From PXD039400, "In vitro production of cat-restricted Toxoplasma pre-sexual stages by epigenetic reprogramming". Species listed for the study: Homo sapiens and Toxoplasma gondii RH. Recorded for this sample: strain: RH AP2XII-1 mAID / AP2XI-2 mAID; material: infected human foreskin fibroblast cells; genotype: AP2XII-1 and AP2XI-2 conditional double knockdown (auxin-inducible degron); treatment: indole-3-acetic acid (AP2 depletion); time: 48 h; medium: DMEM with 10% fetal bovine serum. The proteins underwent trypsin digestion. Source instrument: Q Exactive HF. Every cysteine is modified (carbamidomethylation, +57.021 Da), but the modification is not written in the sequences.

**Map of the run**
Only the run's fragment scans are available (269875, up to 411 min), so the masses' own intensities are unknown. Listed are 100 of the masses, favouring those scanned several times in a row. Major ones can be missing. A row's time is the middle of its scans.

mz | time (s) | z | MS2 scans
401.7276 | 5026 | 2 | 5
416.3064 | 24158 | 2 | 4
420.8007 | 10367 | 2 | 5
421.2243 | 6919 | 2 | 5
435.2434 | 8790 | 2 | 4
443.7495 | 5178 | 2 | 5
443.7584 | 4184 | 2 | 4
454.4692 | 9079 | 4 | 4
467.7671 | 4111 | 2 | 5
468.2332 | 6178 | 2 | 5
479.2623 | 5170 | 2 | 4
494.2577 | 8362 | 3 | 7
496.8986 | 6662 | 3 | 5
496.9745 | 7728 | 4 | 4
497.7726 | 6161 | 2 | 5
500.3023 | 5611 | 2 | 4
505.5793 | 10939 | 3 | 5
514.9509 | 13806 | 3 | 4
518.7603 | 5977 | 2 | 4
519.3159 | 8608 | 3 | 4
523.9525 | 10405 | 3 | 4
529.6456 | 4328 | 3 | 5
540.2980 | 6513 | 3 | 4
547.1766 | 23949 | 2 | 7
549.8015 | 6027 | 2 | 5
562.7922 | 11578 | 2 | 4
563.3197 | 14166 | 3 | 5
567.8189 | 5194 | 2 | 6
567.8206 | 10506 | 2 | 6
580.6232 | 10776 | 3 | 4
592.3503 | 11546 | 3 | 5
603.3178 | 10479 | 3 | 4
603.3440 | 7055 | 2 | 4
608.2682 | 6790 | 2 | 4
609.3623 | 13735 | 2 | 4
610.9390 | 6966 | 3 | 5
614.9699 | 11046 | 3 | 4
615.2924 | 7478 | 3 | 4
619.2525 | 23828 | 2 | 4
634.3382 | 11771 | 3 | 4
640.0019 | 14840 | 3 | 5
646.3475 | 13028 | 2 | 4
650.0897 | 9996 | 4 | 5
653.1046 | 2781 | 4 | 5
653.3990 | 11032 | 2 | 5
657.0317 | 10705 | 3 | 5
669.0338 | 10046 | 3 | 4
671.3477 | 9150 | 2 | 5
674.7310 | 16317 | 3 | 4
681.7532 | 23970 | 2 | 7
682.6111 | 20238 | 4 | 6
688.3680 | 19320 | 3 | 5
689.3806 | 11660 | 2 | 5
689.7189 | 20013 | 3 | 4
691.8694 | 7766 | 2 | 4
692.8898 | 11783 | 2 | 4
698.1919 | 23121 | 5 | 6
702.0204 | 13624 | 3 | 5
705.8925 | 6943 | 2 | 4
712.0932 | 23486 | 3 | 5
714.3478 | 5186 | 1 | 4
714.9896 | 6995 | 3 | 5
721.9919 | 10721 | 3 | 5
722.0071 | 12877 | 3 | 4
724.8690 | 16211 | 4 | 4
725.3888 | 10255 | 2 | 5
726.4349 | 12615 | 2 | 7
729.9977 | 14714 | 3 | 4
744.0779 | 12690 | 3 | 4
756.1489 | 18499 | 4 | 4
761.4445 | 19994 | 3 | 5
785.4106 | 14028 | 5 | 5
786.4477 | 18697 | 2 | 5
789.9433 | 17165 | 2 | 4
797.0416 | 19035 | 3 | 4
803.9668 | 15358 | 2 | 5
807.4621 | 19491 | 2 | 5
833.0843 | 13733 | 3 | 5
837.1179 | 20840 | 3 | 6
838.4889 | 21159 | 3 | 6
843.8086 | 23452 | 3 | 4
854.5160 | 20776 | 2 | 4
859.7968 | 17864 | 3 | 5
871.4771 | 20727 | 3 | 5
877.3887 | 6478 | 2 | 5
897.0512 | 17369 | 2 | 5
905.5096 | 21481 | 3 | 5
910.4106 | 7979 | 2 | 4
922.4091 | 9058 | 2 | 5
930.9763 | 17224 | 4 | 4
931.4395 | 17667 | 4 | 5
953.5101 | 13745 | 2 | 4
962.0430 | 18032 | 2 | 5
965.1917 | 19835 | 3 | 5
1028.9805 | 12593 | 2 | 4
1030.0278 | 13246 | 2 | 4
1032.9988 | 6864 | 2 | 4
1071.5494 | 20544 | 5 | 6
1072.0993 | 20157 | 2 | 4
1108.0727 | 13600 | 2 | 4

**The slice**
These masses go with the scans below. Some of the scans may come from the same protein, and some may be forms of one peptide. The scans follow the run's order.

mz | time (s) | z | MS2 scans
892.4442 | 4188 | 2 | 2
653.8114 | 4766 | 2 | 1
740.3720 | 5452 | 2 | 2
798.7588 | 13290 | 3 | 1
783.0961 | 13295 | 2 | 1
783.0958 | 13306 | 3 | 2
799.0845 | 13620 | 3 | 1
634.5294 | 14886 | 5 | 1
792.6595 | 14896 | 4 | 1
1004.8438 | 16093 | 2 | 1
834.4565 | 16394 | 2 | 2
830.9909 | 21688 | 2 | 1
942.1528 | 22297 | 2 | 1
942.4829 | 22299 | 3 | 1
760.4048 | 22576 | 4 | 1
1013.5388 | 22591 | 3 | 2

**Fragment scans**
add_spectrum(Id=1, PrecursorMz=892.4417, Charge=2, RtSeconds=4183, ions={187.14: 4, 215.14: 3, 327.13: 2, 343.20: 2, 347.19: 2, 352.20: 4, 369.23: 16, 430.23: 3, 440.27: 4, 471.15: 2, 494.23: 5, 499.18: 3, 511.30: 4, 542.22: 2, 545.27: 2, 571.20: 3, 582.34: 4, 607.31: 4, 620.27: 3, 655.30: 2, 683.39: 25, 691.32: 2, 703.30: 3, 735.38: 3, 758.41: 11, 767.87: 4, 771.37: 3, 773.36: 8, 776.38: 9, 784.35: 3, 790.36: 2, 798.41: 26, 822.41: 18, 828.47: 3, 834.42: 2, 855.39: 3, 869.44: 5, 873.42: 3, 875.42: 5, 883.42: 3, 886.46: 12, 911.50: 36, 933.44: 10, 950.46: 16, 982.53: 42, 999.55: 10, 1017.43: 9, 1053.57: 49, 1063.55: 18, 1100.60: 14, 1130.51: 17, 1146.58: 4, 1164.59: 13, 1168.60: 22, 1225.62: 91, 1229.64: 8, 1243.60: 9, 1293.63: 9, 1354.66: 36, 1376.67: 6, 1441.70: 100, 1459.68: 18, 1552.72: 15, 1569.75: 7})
Proposed peptide: TLQSEGDAALDTAAAPPR 0.90
Ion assignments:
- 187.14: a2+
- 215.14: b2+
- 343.20: b3+
- 352.20: y3-NH3+
- 369.23: y3+
- 430.23: b4+
- 440.27: y4+
- 511.30: y5+
- 582.34: y6+
- 683.39: y7+
- 776.38: y16-H2O++
- 784.35: b8-H2O+
- 798.41: y8+
- 855.39: b9-H2O+
- 911.50: y9+
- 982.53: y10+
- 1053.57: y11+
- 1168.60: y12+
- 1225.62: y13+
- 1354.66: y14+
- 1441.70: y15+
- 1552.72: y16-NH3+
- 1569.75: y16+

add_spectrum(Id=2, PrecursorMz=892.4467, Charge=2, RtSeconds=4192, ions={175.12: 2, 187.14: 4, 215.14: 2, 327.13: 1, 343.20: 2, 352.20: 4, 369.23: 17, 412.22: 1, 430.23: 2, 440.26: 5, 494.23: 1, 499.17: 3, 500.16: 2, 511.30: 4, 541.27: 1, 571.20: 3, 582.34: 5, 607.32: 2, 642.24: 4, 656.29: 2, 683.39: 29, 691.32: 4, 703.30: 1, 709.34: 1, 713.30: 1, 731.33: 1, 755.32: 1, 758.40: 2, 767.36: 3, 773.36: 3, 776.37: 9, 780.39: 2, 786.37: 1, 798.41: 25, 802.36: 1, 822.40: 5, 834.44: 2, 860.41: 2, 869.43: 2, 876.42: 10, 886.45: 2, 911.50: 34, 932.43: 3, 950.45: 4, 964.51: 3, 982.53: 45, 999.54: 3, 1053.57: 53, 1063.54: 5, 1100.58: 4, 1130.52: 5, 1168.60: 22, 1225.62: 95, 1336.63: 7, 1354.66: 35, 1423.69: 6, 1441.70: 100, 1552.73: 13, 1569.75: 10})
The same precursor as scan 1 and at about the same time. The peaks in common include that scan's y9+, y10+, y11+, y12+, y13+, y14+, y15+ and y16+.
Proposed peptide: TLQSEGDAALDTAAAPPR 0.99
Ion assignments:
- 175.12: y1+
- 187.14: a2+
- 215.14: b2+
- 343.20: b3+
- 352.20: y3-NH3+
- 369.23: y3+
- 412.22: b4-H2O+
- 430.23: b4+
- 440.26: y4+
- 511.30: y5+
- 541.27: b5-H2O+
- 582.34: y6+
- 683.39: y7+
- 731.33: b7+
- 776.37: y16-H2O++
- 798.41: y8+
- 802.36: b8+
- 911.50: y9+
- 982.53: y10+
- 1053.57: y11+
- 1168.60: y12+
- 1225.62: y13+
- 1354.66: y14+
- 1423.69: y15-H2O+
- 1441.70: y15+
- 1552.73: y16-NH3+
- 1569.75: y16+

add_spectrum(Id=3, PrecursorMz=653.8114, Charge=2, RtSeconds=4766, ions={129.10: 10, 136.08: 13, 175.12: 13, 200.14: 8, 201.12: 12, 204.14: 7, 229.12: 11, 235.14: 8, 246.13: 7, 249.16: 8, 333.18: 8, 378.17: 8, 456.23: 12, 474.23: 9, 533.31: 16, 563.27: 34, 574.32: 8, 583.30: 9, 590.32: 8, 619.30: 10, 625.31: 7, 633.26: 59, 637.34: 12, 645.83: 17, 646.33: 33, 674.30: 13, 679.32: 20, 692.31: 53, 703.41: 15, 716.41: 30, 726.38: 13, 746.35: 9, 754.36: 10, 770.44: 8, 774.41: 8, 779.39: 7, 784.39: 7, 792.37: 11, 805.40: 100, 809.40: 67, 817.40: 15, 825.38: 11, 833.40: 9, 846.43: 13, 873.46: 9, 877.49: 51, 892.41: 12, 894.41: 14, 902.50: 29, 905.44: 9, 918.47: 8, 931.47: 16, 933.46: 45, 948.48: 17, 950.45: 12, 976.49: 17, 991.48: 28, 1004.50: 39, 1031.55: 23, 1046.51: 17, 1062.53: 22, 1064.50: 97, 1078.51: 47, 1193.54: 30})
Proposed peptide: LDSWLETEEGK 0.99
Ion assignments:
- 129.10: y1-H2O+
- 201.12: a2+
- 204.14: y2+
- 229.12: b2+
- 333.18: y3+
- 563.27: y5+
- 674.30: y6-H2O+
- 692.31: y6+
- 805.40: y7+
- 991.48: y8+
- 1078.51: y9+
- 1193.54: y10+

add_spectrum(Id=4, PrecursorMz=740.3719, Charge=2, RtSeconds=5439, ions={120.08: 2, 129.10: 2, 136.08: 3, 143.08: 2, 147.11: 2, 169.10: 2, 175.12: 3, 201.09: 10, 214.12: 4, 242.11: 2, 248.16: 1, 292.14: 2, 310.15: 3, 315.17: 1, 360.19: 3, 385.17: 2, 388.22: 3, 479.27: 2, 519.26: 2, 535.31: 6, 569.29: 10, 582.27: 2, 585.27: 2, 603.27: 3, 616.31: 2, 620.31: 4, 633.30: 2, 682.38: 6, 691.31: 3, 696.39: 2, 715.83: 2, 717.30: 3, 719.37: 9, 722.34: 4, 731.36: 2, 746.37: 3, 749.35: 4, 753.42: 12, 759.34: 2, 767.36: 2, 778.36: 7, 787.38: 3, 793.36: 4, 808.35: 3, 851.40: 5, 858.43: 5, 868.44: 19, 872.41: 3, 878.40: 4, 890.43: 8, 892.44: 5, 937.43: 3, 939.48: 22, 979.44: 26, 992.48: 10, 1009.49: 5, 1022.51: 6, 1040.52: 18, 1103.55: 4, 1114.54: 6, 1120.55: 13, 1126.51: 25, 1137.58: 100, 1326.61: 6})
Proposed peptide: AAAEPTADAFSSLTK 0.99
Ion assignments:
- 120.08: immonium F
- 129.10: y1-H2O+
- 143.08: b2+
- 147.11: y1+
- 214.12: b3+
- 248.16: y2+
- 385.17: internal PTAD
- 535.31: y5+
- 569.29: y11++
- 682.38: y6+
- 753.42: y7+
- 868.44: y8+
- 939.48: y9+
- 1022.51: y10-H2O+
- 1040.52: y10+
- 1120.55: y11-NH3+
- 1137.58: y11+
Looks chimeric with: GPSLFTEETMGPSK/2 at m/z 740.86, with b3+ 242.11, y4+ 388.22, y5+ 519.26, y6+ 620.31, y7+ 749.35, y8+ 878.40, y9+ 979.44, y10+ 1126.51

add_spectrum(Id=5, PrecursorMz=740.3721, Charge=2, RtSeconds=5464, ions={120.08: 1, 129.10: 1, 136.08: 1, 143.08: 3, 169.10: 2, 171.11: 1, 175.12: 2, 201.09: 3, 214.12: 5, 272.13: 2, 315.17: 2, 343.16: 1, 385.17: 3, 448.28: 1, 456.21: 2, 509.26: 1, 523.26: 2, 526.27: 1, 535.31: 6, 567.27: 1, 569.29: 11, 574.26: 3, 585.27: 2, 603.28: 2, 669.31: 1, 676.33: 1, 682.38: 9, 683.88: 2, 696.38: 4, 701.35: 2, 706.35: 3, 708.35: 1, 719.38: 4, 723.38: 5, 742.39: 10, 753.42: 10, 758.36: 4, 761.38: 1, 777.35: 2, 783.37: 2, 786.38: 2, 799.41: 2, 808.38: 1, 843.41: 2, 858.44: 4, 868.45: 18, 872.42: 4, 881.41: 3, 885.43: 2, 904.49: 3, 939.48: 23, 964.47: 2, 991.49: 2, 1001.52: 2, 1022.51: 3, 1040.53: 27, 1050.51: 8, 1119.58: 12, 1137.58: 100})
The same precursor as scan 4 and at about the same time. Shared peaks include that scan's y5+, y6+, y7+, y8+, y9+, y10+, y11+ and y11++.
Proposed peptide: AAAEPTADAFSSLTK 0.99
Ion assignments:
- 120.08: immonium F
- 129.10: y1-H2O+
- 143.08: b2+
- 201.09: internal AE
- 214.12: b3+
- 272.13: internal AAE
- 315.17: a4+
- 343.16: b4+
- 385.17: internal PTAD
- 448.28: y4+
- 456.21: internal PTADA
- 523.26: b6-H2O+
- 535.31: y5+
- 569.29: y11++
- 603.28: internal PTADAF
- 682.38: y6+
- 753.42: y7+
- 868.45: y8+
- 939.48: y9+
- 1022.51: y10-H2O+
- 1040.53: y10+
- 1119.58: y11-H2O+
- 1137.58: y11+

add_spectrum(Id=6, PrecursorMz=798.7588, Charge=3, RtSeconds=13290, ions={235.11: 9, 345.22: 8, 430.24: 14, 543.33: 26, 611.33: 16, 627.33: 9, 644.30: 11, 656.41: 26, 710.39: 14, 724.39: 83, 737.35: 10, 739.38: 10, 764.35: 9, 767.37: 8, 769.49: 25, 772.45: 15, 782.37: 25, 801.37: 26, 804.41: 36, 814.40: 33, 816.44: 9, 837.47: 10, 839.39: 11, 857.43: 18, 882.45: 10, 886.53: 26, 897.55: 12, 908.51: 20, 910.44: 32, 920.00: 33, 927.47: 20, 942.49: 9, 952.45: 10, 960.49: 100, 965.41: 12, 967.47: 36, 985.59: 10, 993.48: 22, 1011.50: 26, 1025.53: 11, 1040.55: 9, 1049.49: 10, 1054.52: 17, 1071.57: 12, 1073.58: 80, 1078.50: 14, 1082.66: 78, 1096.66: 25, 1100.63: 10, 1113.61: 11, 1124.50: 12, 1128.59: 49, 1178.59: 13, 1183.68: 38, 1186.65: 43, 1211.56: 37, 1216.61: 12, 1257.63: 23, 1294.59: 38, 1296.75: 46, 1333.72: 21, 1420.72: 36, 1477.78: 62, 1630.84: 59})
Proposed peptide: LRENGPDGATAETPVLDIVLGEK 0.90
Ion assignments:
- 782.37: b7+
- 839.39: b8+
- 882.45: a9+
- 886.53: y8+
- 910.44: b9+
- 985.59: y9+
- 993.48: b10-H2O+
- 1011.50: b10+
- 1054.52: y21-NH3++
- 1082.66: y10+
- 1183.68: y11+
- 1211.56: b12+
- 1294.59: b13-H2O+
Looks chimeric with: SGQQACEGVGSFLLYSVHEGIR/3 at m/z 798.72, with y5+ 611.33, y6+ 710.39, y8+ 960.49, y9+ 1073.58, y10+ 1186.65, y11+ 1333.72, y13+ 1477.78

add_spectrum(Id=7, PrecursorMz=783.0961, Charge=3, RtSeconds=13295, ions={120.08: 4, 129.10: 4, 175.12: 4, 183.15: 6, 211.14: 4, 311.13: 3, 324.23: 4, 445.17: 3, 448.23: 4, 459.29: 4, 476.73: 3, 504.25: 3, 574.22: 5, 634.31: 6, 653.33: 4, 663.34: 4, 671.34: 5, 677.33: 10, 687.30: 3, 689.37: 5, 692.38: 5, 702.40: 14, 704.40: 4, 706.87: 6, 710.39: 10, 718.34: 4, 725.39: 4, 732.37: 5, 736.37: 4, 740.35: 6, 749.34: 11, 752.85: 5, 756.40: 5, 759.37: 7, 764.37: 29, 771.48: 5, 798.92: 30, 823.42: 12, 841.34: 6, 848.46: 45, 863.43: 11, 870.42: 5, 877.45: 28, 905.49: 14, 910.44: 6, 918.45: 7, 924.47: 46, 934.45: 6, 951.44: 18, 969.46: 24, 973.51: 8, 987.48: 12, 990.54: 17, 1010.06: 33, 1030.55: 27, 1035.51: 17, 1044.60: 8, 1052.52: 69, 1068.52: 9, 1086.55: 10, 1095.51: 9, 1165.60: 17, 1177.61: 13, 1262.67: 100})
Proposed peptide: EAQPLLVALSASHGSDGAALAGALK 0.90
Ion assignments:
- 129.10: y1-H2O+
- 311.13: b3-H2O+
- 459.29: y5+
- 663.34: y15++
- 706.87: y16++
- 771.48: y9+
- 798.92: y18++
- 848.46: y19++
- 1010.06: y22++
- 1030.55: y12+
Looks chimeric with: KLDDQANTTVPIQTMQEFLR/3 at m/z 783.40, with y1+ 175.12, b6+ 671.34, y5+ 692.38, y6+ 823.42, y7+ 924.47, b9+ 987.48, y8+ 1052.52, b10+ 1086.55, y9+ 1165.60, y10+ 1262.67

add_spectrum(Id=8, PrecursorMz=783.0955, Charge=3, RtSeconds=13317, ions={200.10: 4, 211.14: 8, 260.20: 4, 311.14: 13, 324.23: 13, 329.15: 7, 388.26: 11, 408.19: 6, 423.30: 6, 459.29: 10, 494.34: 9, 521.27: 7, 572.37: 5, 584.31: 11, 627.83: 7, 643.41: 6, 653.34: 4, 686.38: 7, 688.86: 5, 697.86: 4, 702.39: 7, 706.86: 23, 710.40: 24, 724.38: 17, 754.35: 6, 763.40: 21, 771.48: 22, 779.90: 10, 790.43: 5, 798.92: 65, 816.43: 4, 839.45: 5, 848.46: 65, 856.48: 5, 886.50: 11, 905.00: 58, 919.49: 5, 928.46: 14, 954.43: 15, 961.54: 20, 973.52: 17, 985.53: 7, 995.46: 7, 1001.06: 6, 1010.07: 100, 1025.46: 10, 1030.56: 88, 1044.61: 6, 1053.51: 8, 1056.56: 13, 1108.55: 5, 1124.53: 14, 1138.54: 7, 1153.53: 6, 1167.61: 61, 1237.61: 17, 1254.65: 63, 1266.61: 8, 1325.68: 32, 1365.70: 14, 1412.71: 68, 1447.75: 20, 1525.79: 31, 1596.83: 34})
The same precursor as scan 7 and at about the same time. Recurring here: scan 7's y5+, y9+, y12+, y16++, y18++, y19++ and y22++.
Proposed peptide: EAQPLLVALSASHGSDGAALAGALK 0.99
Ion assignments:
- 200.10: internal AQ
- 211.14: internal PL
- 260.20: y2+
- 311.14: b3-H2O+
- 324.23: internal PLL
- 329.15: b3+
- 388.26: y4+
- 408.19: b4-H2O+
- 423.30: internal PLLV
- 459.29: y5+
- 494.34: internal PLLVA
- 521.27: b5-H2O+
- 572.37: y6+
- 584.31: y13++
- 627.83: y14++
- 643.41: y7+
- 697.86: y16-H2O++
- 706.86: y16++
- 763.40: y17++
- 771.48: y9+
- 779.90: b16-H2O++
- 798.92: y18++
- 839.45: y19-H2O++
- 848.46: y19++
- 886.50: y10+
- 905.00: y20++
- 961.54: y21++
- 973.52: y11+
- 1001.06: y22-H2O++
- 1010.07: y22++
- 1030.56: y12+
- 1167.61: y13+
- 1237.61: y14-NH3+
- 1254.65: y14+
- 1325.68: y15+
- 1412.71: y16+
- 1525.79: y17+
- 1596.83: y18+

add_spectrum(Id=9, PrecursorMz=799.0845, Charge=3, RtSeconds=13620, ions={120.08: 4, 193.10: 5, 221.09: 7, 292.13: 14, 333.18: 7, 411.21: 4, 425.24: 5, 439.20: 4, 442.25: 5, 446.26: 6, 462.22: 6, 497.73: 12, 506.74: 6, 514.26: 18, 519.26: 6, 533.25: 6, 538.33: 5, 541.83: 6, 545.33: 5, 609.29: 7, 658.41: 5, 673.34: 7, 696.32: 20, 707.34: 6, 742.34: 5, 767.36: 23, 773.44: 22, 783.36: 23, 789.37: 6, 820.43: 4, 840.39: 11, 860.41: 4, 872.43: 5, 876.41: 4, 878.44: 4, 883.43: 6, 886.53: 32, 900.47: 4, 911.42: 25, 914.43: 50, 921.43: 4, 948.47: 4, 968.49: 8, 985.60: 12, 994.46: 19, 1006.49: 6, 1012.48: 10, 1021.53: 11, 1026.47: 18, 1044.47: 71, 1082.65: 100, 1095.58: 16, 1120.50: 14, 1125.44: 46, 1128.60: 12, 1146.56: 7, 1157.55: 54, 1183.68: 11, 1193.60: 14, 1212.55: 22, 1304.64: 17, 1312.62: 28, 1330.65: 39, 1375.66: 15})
Compared with scan 6, this peptide measures about 0.98 Da heavier. Shared peaks include that scan's y8+, y9+, y10+ and y11+. Moved by the same mass: scan 6's b7+ to 783.36, b8+ to 840.39, b9+ to 911.42, b10+ to 1012.48, b12+ to 1212.55.
Proposed peptide: LREN[Deamidated]GPDGATAETPVLDIVLGEK 0.95
Ion assignments:
- 333.18: y3+
- 425.24: internal PVLD
- 446.26: y4+
- 497.73: b10-H2O++
- 506.74: b10++
- 514.26: b4+
- 533.25: b11-H2O++
- 538.33: internal PVLDI
- 541.83: y10++
- 545.33: y5+
- 658.41: y6+
- 773.44: y7+
- 783.36: b7+
- 840.39: b8+
- 860.41: b17-H2O++
- 883.43: a9+
- 886.53: y8+
- 911.42: b9+
- 985.60: y9+
- 994.46: b10-H2O+
- 1012.48: b10+
- 1082.65: y10+
- 1183.68: y11+
- 1212.55: b12+

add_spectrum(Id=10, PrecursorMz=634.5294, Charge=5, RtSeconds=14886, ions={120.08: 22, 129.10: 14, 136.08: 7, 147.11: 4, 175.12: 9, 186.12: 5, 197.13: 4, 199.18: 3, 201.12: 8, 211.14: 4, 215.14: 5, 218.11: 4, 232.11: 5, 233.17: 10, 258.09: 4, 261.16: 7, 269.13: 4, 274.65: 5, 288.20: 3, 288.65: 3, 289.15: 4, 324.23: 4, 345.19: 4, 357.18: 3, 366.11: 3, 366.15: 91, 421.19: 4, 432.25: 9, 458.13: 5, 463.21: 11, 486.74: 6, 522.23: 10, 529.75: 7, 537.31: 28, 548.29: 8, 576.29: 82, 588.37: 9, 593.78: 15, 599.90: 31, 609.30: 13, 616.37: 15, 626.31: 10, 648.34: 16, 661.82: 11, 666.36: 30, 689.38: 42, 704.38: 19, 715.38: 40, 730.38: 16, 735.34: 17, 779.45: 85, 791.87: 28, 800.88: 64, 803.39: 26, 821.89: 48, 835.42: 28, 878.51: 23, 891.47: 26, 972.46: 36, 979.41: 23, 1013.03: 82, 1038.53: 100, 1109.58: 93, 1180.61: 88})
Proposed peptide: HGGNPLLEGPGNPGTHEPLLAACVLESFKR at M+1 0.85 or something else 0.15
Ion assignments:
- 120.08: immonium F
- 175.12: y1+
- 211.14: internal PL
- 232.11: b5++
- 269.13: internal GNP
- 288.65: b6++
- 324.23: internal PLL
- 345.19: b7++
- 366.15: b4+
- 463.21: b5+
- 486.74: b10++
- 522.23: internal PGTHE
- 537.31: y4+
- 548.29: a6+
- 576.29: b6+
- 648.34: y5-H2O+
- 666.36: y5+
- 689.38: b7+
- 779.45: y6+
- 878.51: y7+
- 1013.03: y18++
- 1038.53: y8+
- 1109.58: y9+
- 1180.61: y10+

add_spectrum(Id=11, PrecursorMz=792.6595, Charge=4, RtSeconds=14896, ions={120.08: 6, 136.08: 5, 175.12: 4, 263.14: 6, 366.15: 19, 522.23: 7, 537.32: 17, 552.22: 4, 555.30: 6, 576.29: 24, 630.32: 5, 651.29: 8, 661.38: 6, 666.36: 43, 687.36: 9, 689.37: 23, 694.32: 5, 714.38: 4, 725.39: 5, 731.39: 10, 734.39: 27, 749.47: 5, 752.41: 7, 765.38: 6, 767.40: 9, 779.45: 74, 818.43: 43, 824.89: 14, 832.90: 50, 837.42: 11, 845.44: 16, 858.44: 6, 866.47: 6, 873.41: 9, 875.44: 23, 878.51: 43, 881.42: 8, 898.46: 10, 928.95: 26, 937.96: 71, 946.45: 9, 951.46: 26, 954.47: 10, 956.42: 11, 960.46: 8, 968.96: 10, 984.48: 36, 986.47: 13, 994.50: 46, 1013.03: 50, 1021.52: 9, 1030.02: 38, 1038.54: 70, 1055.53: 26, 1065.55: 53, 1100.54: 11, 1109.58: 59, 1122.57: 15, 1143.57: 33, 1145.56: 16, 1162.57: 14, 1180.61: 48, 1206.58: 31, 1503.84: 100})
Proposed peptide: HGGNPLLEGPGNPGTHEPLLAACVLESFKR 0.99
Ion assignments:
- 120.08: immonium F
- 175.12: y1+
- 366.15: b4+
- 522.23: internal PGTHE
- 537.32: y4+
- 555.30: y9++
- 576.29: b6+
- 661.38: a7+
- 666.36: y5+
- 689.37: b7+
- 752.41: y13++
- 779.45: y6+
- 818.43: b8+
- 832.90: b17++
- 875.44: b9+
- 878.51: y7+
- 881.42: b18++
- 928.95: b19-H2O++
- 937.96: b19++
- 954.47: b10-H2O+
- 994.50: b20++
- 1013.03: y18++
- 1021.52: y8-NH3+
- 1030.02: b21++
- 1038.54: y8+
- 1065.55: b22++
- 1109.58: y9+
- 1143.57: b12+
- 1145.56: b23++
- 1180.61: y10+
- 1503.84: y13+

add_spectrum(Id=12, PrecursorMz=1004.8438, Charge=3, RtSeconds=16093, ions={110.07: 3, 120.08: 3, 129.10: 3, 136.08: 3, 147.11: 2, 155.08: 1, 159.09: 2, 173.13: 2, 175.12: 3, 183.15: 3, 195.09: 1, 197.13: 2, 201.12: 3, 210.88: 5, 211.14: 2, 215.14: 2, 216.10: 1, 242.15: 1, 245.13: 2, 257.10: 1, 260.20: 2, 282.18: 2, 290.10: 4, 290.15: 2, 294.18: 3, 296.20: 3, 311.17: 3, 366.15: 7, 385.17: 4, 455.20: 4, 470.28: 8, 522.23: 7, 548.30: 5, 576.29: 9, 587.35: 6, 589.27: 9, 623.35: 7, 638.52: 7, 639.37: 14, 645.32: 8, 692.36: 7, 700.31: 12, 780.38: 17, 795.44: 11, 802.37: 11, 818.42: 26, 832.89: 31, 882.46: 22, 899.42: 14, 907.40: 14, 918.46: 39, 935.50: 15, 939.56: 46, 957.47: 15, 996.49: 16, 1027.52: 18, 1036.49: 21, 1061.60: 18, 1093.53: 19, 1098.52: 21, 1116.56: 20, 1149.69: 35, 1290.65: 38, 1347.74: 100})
Proposed peptide: HGGNPLLEGPGNPGTHEPLLAACVLESFK at M+1 0.90
Ion assignments:
- 110.07: immonium H
- 120.08: immonium F
- 129.10: y1-H2O+
- 147.11: y1+
- 195.09: b2+
- 294.18: y2+
- 366.15: b4+
- 522.23: internal PGTHE
- 576.29: b6+
- 623.35: y5+
- 818.42: b8+
- 832.89: b17++
- 1347.74: y12+

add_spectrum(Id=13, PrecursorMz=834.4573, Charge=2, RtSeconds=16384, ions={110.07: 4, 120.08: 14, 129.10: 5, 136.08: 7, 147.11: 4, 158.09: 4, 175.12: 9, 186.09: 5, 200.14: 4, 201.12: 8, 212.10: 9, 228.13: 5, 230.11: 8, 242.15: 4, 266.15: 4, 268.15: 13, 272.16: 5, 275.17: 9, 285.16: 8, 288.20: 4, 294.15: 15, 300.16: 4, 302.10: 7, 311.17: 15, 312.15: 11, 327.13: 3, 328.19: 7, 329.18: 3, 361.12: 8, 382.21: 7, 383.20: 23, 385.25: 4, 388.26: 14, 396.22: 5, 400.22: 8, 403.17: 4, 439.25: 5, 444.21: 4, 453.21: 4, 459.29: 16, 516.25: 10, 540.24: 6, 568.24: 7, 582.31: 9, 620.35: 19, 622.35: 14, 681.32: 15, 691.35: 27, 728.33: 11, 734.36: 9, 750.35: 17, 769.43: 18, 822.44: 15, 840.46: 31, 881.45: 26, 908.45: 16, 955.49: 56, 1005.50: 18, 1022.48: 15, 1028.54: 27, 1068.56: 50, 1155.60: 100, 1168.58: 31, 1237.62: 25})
Proposed peptide: QTVALSLDAFYALAGK 0.99
Ion assignments:
- 120.08: immonium F
- 129.10: y1-H2O+
- 136.08: immonium Y
- 147.11: y1+
- 201.12: internal TV
- 212.10: b2-H2O+
- 230.11: b2+
- 242.15: internal LAG
- 275.17: y3+
- 300.16: internal LDA
- 311.17: b3-H2O+
- 312.15: b3-NH3+
- 329.18: b3+
- 382.21: b4-H2O+
- 383.20: b4-NH3+
- 388.26: y4+
- 400.22: b4+
- 459.29: y5+
- 622.35: y6+
- 769.43: y7+
- 840.46: y8+
- 955.49: y9+
- 1028.54: b10-H2O+
- 1068.56: y10+
- 1155.60: y11+

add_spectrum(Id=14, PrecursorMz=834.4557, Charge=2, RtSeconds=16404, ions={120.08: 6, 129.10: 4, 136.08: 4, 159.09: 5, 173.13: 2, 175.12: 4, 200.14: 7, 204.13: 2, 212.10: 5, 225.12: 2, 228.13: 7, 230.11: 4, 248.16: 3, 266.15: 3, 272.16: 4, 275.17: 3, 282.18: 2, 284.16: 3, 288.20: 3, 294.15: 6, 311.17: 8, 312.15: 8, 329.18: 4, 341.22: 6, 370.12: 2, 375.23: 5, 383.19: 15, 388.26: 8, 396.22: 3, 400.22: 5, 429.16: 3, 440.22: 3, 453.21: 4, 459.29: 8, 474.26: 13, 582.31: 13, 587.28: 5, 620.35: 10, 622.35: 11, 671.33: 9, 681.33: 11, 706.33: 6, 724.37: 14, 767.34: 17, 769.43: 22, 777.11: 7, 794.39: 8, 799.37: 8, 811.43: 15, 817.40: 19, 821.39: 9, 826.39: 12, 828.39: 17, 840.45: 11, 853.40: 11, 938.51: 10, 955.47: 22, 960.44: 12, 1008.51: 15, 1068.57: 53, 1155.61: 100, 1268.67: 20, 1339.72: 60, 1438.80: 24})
Same precursor as scan 13 and at about the same time. Shared peaks include that scan's y4+, y5+, y6+, y7+, y8+, y9+, y10+ and y11+.
Proposed peptide: QTVALSLDAFYALAGK 0.99
Ion assignments:
- 120.08: immonium F
- 129.10: y1-H2O+
- 136.08: immonium Y
- 204.13: y2+
- 212.10: b2-H2O+
- 230.11: b2+
- 275.17: y3+
- 311.17: b3-H2O+
- 312.15: b3-NH3+
- 329.18: b3+
- 383.19: b4-NH3+
- 388.26: y4+
- 400.22: b4+
- 459.29: y5+
- 622.35: y6+
- 769.43: y7+
- 811.43: b8-NH3+
- 840.45: y8+
- 955.47: y9+
- 1068.57: y10+
- 1155.61: y11+
- 1268.67: y12+
- 1339.72: y13+
- 1438.80: y14+

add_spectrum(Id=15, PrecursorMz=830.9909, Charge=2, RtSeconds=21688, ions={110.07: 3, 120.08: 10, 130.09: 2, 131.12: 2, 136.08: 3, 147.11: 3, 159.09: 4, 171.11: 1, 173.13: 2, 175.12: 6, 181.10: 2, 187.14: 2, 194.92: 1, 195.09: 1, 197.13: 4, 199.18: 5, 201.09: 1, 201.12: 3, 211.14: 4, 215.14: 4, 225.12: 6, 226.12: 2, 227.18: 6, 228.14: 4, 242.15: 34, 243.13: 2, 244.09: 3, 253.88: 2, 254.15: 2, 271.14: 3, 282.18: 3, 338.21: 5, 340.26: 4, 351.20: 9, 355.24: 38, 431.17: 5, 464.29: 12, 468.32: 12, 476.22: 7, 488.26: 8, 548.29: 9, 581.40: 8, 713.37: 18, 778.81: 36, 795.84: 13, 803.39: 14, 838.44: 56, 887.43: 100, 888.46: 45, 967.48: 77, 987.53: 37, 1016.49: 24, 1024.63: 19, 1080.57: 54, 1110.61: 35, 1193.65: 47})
Proposed peptide: IQLILLEGW[Dioxidation]VLGFK 0.85 or something else 0.15
Ion assignments:
- 120.08: immonium F
- 130.09: y1-NH3+
- 147.11: y1+
- 171.11: internal LG
- 199.18: internal LI-CO
- 225.12: b2-NH3+
- 227.18: internal LI
- 242.15: b2+
- 338.21: b3-NH3+
- 340.26: internal LIL
- 351.20: y3+
- 355.24: b3+
- 464.29: y4+
- 468.32: b4+
- 581.40: b5+
- 838.44: y7+
- 967.48: y8+
- 1080.57: y9+
- 1193.65: y10+

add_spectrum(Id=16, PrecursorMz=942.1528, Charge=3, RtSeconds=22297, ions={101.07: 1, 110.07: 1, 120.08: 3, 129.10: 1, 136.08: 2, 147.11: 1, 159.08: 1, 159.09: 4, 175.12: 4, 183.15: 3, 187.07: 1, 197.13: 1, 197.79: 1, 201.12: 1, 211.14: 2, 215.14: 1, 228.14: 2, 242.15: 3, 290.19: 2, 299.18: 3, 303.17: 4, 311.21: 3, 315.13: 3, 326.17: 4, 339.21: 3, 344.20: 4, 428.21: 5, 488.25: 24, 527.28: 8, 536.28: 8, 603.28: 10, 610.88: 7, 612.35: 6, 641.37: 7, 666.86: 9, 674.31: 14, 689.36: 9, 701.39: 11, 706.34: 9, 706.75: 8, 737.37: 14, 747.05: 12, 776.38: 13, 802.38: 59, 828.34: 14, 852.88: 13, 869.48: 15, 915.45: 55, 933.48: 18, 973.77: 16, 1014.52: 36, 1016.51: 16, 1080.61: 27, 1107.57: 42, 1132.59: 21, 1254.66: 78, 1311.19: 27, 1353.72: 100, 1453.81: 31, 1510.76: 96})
Proposed peptide: ALQEYEAVHALVDAWIVLQADSPER at M+1 0.90
Ion assignments:
- 101.07: immonium Q
- 110.07: immonium H
- 136.08: immonium Y
- 159.09: immonium W
- 175.12: y1+
- 315.13: internal QAD
- 428.21: internal LQAD
- 488.25: y4+
- 603.28: y5+
- 674.31: y6+
- 802.38: y7+
- 915.45: y8+
- 1014.52: y9+
- 1510.76: b14+

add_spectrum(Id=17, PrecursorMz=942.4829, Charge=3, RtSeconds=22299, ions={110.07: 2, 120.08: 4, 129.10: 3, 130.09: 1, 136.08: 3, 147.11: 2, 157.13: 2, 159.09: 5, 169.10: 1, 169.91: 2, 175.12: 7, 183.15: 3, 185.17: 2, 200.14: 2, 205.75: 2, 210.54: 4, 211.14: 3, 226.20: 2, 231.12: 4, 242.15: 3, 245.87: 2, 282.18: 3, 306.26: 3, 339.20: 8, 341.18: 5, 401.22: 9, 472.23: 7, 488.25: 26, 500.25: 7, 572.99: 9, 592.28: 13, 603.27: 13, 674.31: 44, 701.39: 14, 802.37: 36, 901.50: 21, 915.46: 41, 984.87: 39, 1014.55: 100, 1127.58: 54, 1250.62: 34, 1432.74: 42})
Proposed peptide: ALQEYEAVHALVDAWIVLQADSPER at M+2 0.80 or ALQ[Deamidated]EYEAVHALVDAWIVLQADSPER at M+1 0.10
Deamidation and a 13C precursor both add about 1 Da.
Ion assignments, taking the likeliest candidate:
- 110.07: immonium H
- 136.08: immonium Y
- 157.13: a2+
- 159.09: immonium W
- 175.12: y1+
- 401.22: y3+
- 488.25: y4+
- 603.27: y5+
- 674.31: y6+
- 802.37: y7+
- 915.46: y8+

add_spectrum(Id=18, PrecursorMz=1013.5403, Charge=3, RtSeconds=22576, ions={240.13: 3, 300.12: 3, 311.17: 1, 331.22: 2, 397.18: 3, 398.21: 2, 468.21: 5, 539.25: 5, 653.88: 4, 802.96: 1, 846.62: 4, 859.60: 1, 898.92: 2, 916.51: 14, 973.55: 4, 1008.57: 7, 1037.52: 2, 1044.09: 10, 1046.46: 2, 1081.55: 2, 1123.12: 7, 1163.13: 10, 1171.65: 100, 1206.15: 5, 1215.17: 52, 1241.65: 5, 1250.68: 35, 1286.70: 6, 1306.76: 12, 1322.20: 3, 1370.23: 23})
Proposed peptide: [Acetyl]-ADAPAAASPSAAALPAELDALLHALELDRR 0.90
Ion assignments:
- 240.13: internal APA
- 300.12: b3+
- 311.17: internal APAA
- 331.22: y2+
- 397.18: b4+
- 468.21: b5+
- 539.25: b6+
- 653.88: y11++
- 916.51: y16++
- 1008.57: y18++
- 1044.09: y19++
- 1123.12: y21++
- 1163.13: y22-NH3++
- 1171.65: y22++
- 1206.15: y23-H2O++
- 1215.17: y23++
- 1250.68: y24++
- 1306.76: y11+
- 1370.23: y27++

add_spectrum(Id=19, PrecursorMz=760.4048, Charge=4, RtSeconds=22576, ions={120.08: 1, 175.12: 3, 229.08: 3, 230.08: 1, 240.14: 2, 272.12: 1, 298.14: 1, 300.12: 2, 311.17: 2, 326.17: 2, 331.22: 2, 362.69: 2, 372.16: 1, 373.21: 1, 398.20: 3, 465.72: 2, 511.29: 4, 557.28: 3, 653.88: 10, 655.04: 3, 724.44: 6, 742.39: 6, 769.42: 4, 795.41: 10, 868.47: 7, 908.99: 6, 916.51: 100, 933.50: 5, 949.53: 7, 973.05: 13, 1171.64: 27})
Same neutral mass as scan 18, at another charge and at about the same time. Shared peaks include scan 18's b3+, y2+, y11++, y16++ and y22++.
Proposed peptide: [Acetyl]-ADAPAAASPSAAALPAELDALLHALELDRR 0.90
Ion assignments:
- 175.12: y1+
- 229.08: b2+
- 240.14: internal APA
- 272.12: a3+
- 298.14: internal PAE
- 300.12: b3+
- 311.17: internal APAA
- 331.22: y2+
- 398.20: internal PAAAS
- 511.29: internal PSAAAL
- 653.88: y11++
- 916.51: y16++
- 973.05: y17++
- 1171.64: y22++

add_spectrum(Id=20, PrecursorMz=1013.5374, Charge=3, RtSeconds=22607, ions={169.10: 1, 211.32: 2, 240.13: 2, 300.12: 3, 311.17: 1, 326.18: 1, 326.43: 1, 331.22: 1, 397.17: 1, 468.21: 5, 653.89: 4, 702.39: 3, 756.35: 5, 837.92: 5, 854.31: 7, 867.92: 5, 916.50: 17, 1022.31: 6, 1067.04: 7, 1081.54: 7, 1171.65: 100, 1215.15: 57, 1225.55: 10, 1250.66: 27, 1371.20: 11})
The same neutral mass as scan 19, at another charge. The peaks in common include that scan's b3+, y2+, y11++, y16++ and y22++.
Proposed peptide: [Acetyl]-ADAPAAASPSAAALPAELDALLHALELDRR 0.90
Ion assignments:
- 169.10: internal AP
- 240.13: internal APA
- 300.12: b3+
- 311.17: internal APAA
- 331.22: y2+
- 397.17: b4+
- 468.21: b5+
- 653.89: y11++
- 702.39: y12-H2O++
- 916.50: y16++
- 1171.65: y22++
- 1215.15: y23++
- 1250.66: y24++

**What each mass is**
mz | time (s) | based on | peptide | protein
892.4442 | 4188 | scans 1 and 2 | TLQSEGDAALDTAAAPPR | Glycerate kinase (A0A7J6K7T1)
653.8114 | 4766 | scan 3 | LDSWLETEEGK | Glycerate kinase (A0A7J6K7T1)
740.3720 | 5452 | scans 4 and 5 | AAAEPTADAFSSLTK | Glycerate kinase (A0A7J6K7T1)
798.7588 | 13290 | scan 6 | LRENGPDGATAETPVLDIVLGEK | Glycerate kinase (A0A7J6K7T1)
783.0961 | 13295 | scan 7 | EAQPLLVALSASHGSDGAALAGALK | Glycerate kinase (A0A7J6K7T1)
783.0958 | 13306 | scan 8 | EAQPLLVALSASHGSDGAALAGALK | Glycerate kinase (A0A7J6K7T1)
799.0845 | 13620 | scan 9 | LREN[Deamidated]GPDGATAETPVLDIVLGEK | Glycerate kinase (A0A7J6K7T1)
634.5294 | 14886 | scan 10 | HGGNPLLEGPGNPGTHEPLLAACVLESFKR at M+1 | Glycerate kinase (A0A7J6K7T1)
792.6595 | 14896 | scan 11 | HGGNPLLEGPGNPGTHEPLLAACVLESFKR | Glycerate kinase (A0A7J6K7T1)
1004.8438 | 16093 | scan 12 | HGGNPLLEGPGNPGTHEPLLAACVLESFK at M+1 | Glycerate kinase (A0A7J6K7T1)
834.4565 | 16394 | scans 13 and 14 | QTVALSLDAFYALAGK | Glycerate kinase (A0A7J6K7T1)
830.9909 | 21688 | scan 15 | IQLILLEGW[Dioxidation]VLGFK | Glycerate kinase (A0A7J6K7T1)
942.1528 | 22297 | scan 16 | ALQEYEAVHALVDAWIVLQADSPER at M+1 | Glycerate kinase (A0A7J6K7T1)
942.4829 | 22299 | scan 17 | ALQEYEAVHALVDAWIVLQADSPER at M+2 (uncertain) | Glycerate kinase (A0A7J6K7T1)
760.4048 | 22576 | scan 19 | [Acetyl]-ADAPAAASPSAAALPAELDALLHALELDRR | Glycerate kinase (A0A7J6K7T1)
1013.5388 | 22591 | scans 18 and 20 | [Acetyl]-ADAPAAASPSAAALPAELDALLHALELDRR | Glycerate kinase (A0A7J6K7T1)

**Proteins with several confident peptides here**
- Scans 1, 2, 3, 4, 5, 6, 7, 8, 9, 10, 11, 12, 13, 14, 15, 16, 17, 18, 19 and 20: 11 peptides of Glycerate kinase (TGRH88_028350, A0A7J6K7T1, Toxoplasma gondii). These scans cover residues 2-31, 38-48, 53-70, 99-123, 132-147, 155-184, 221-249, 261-285 and 327-349 of its 360 residues.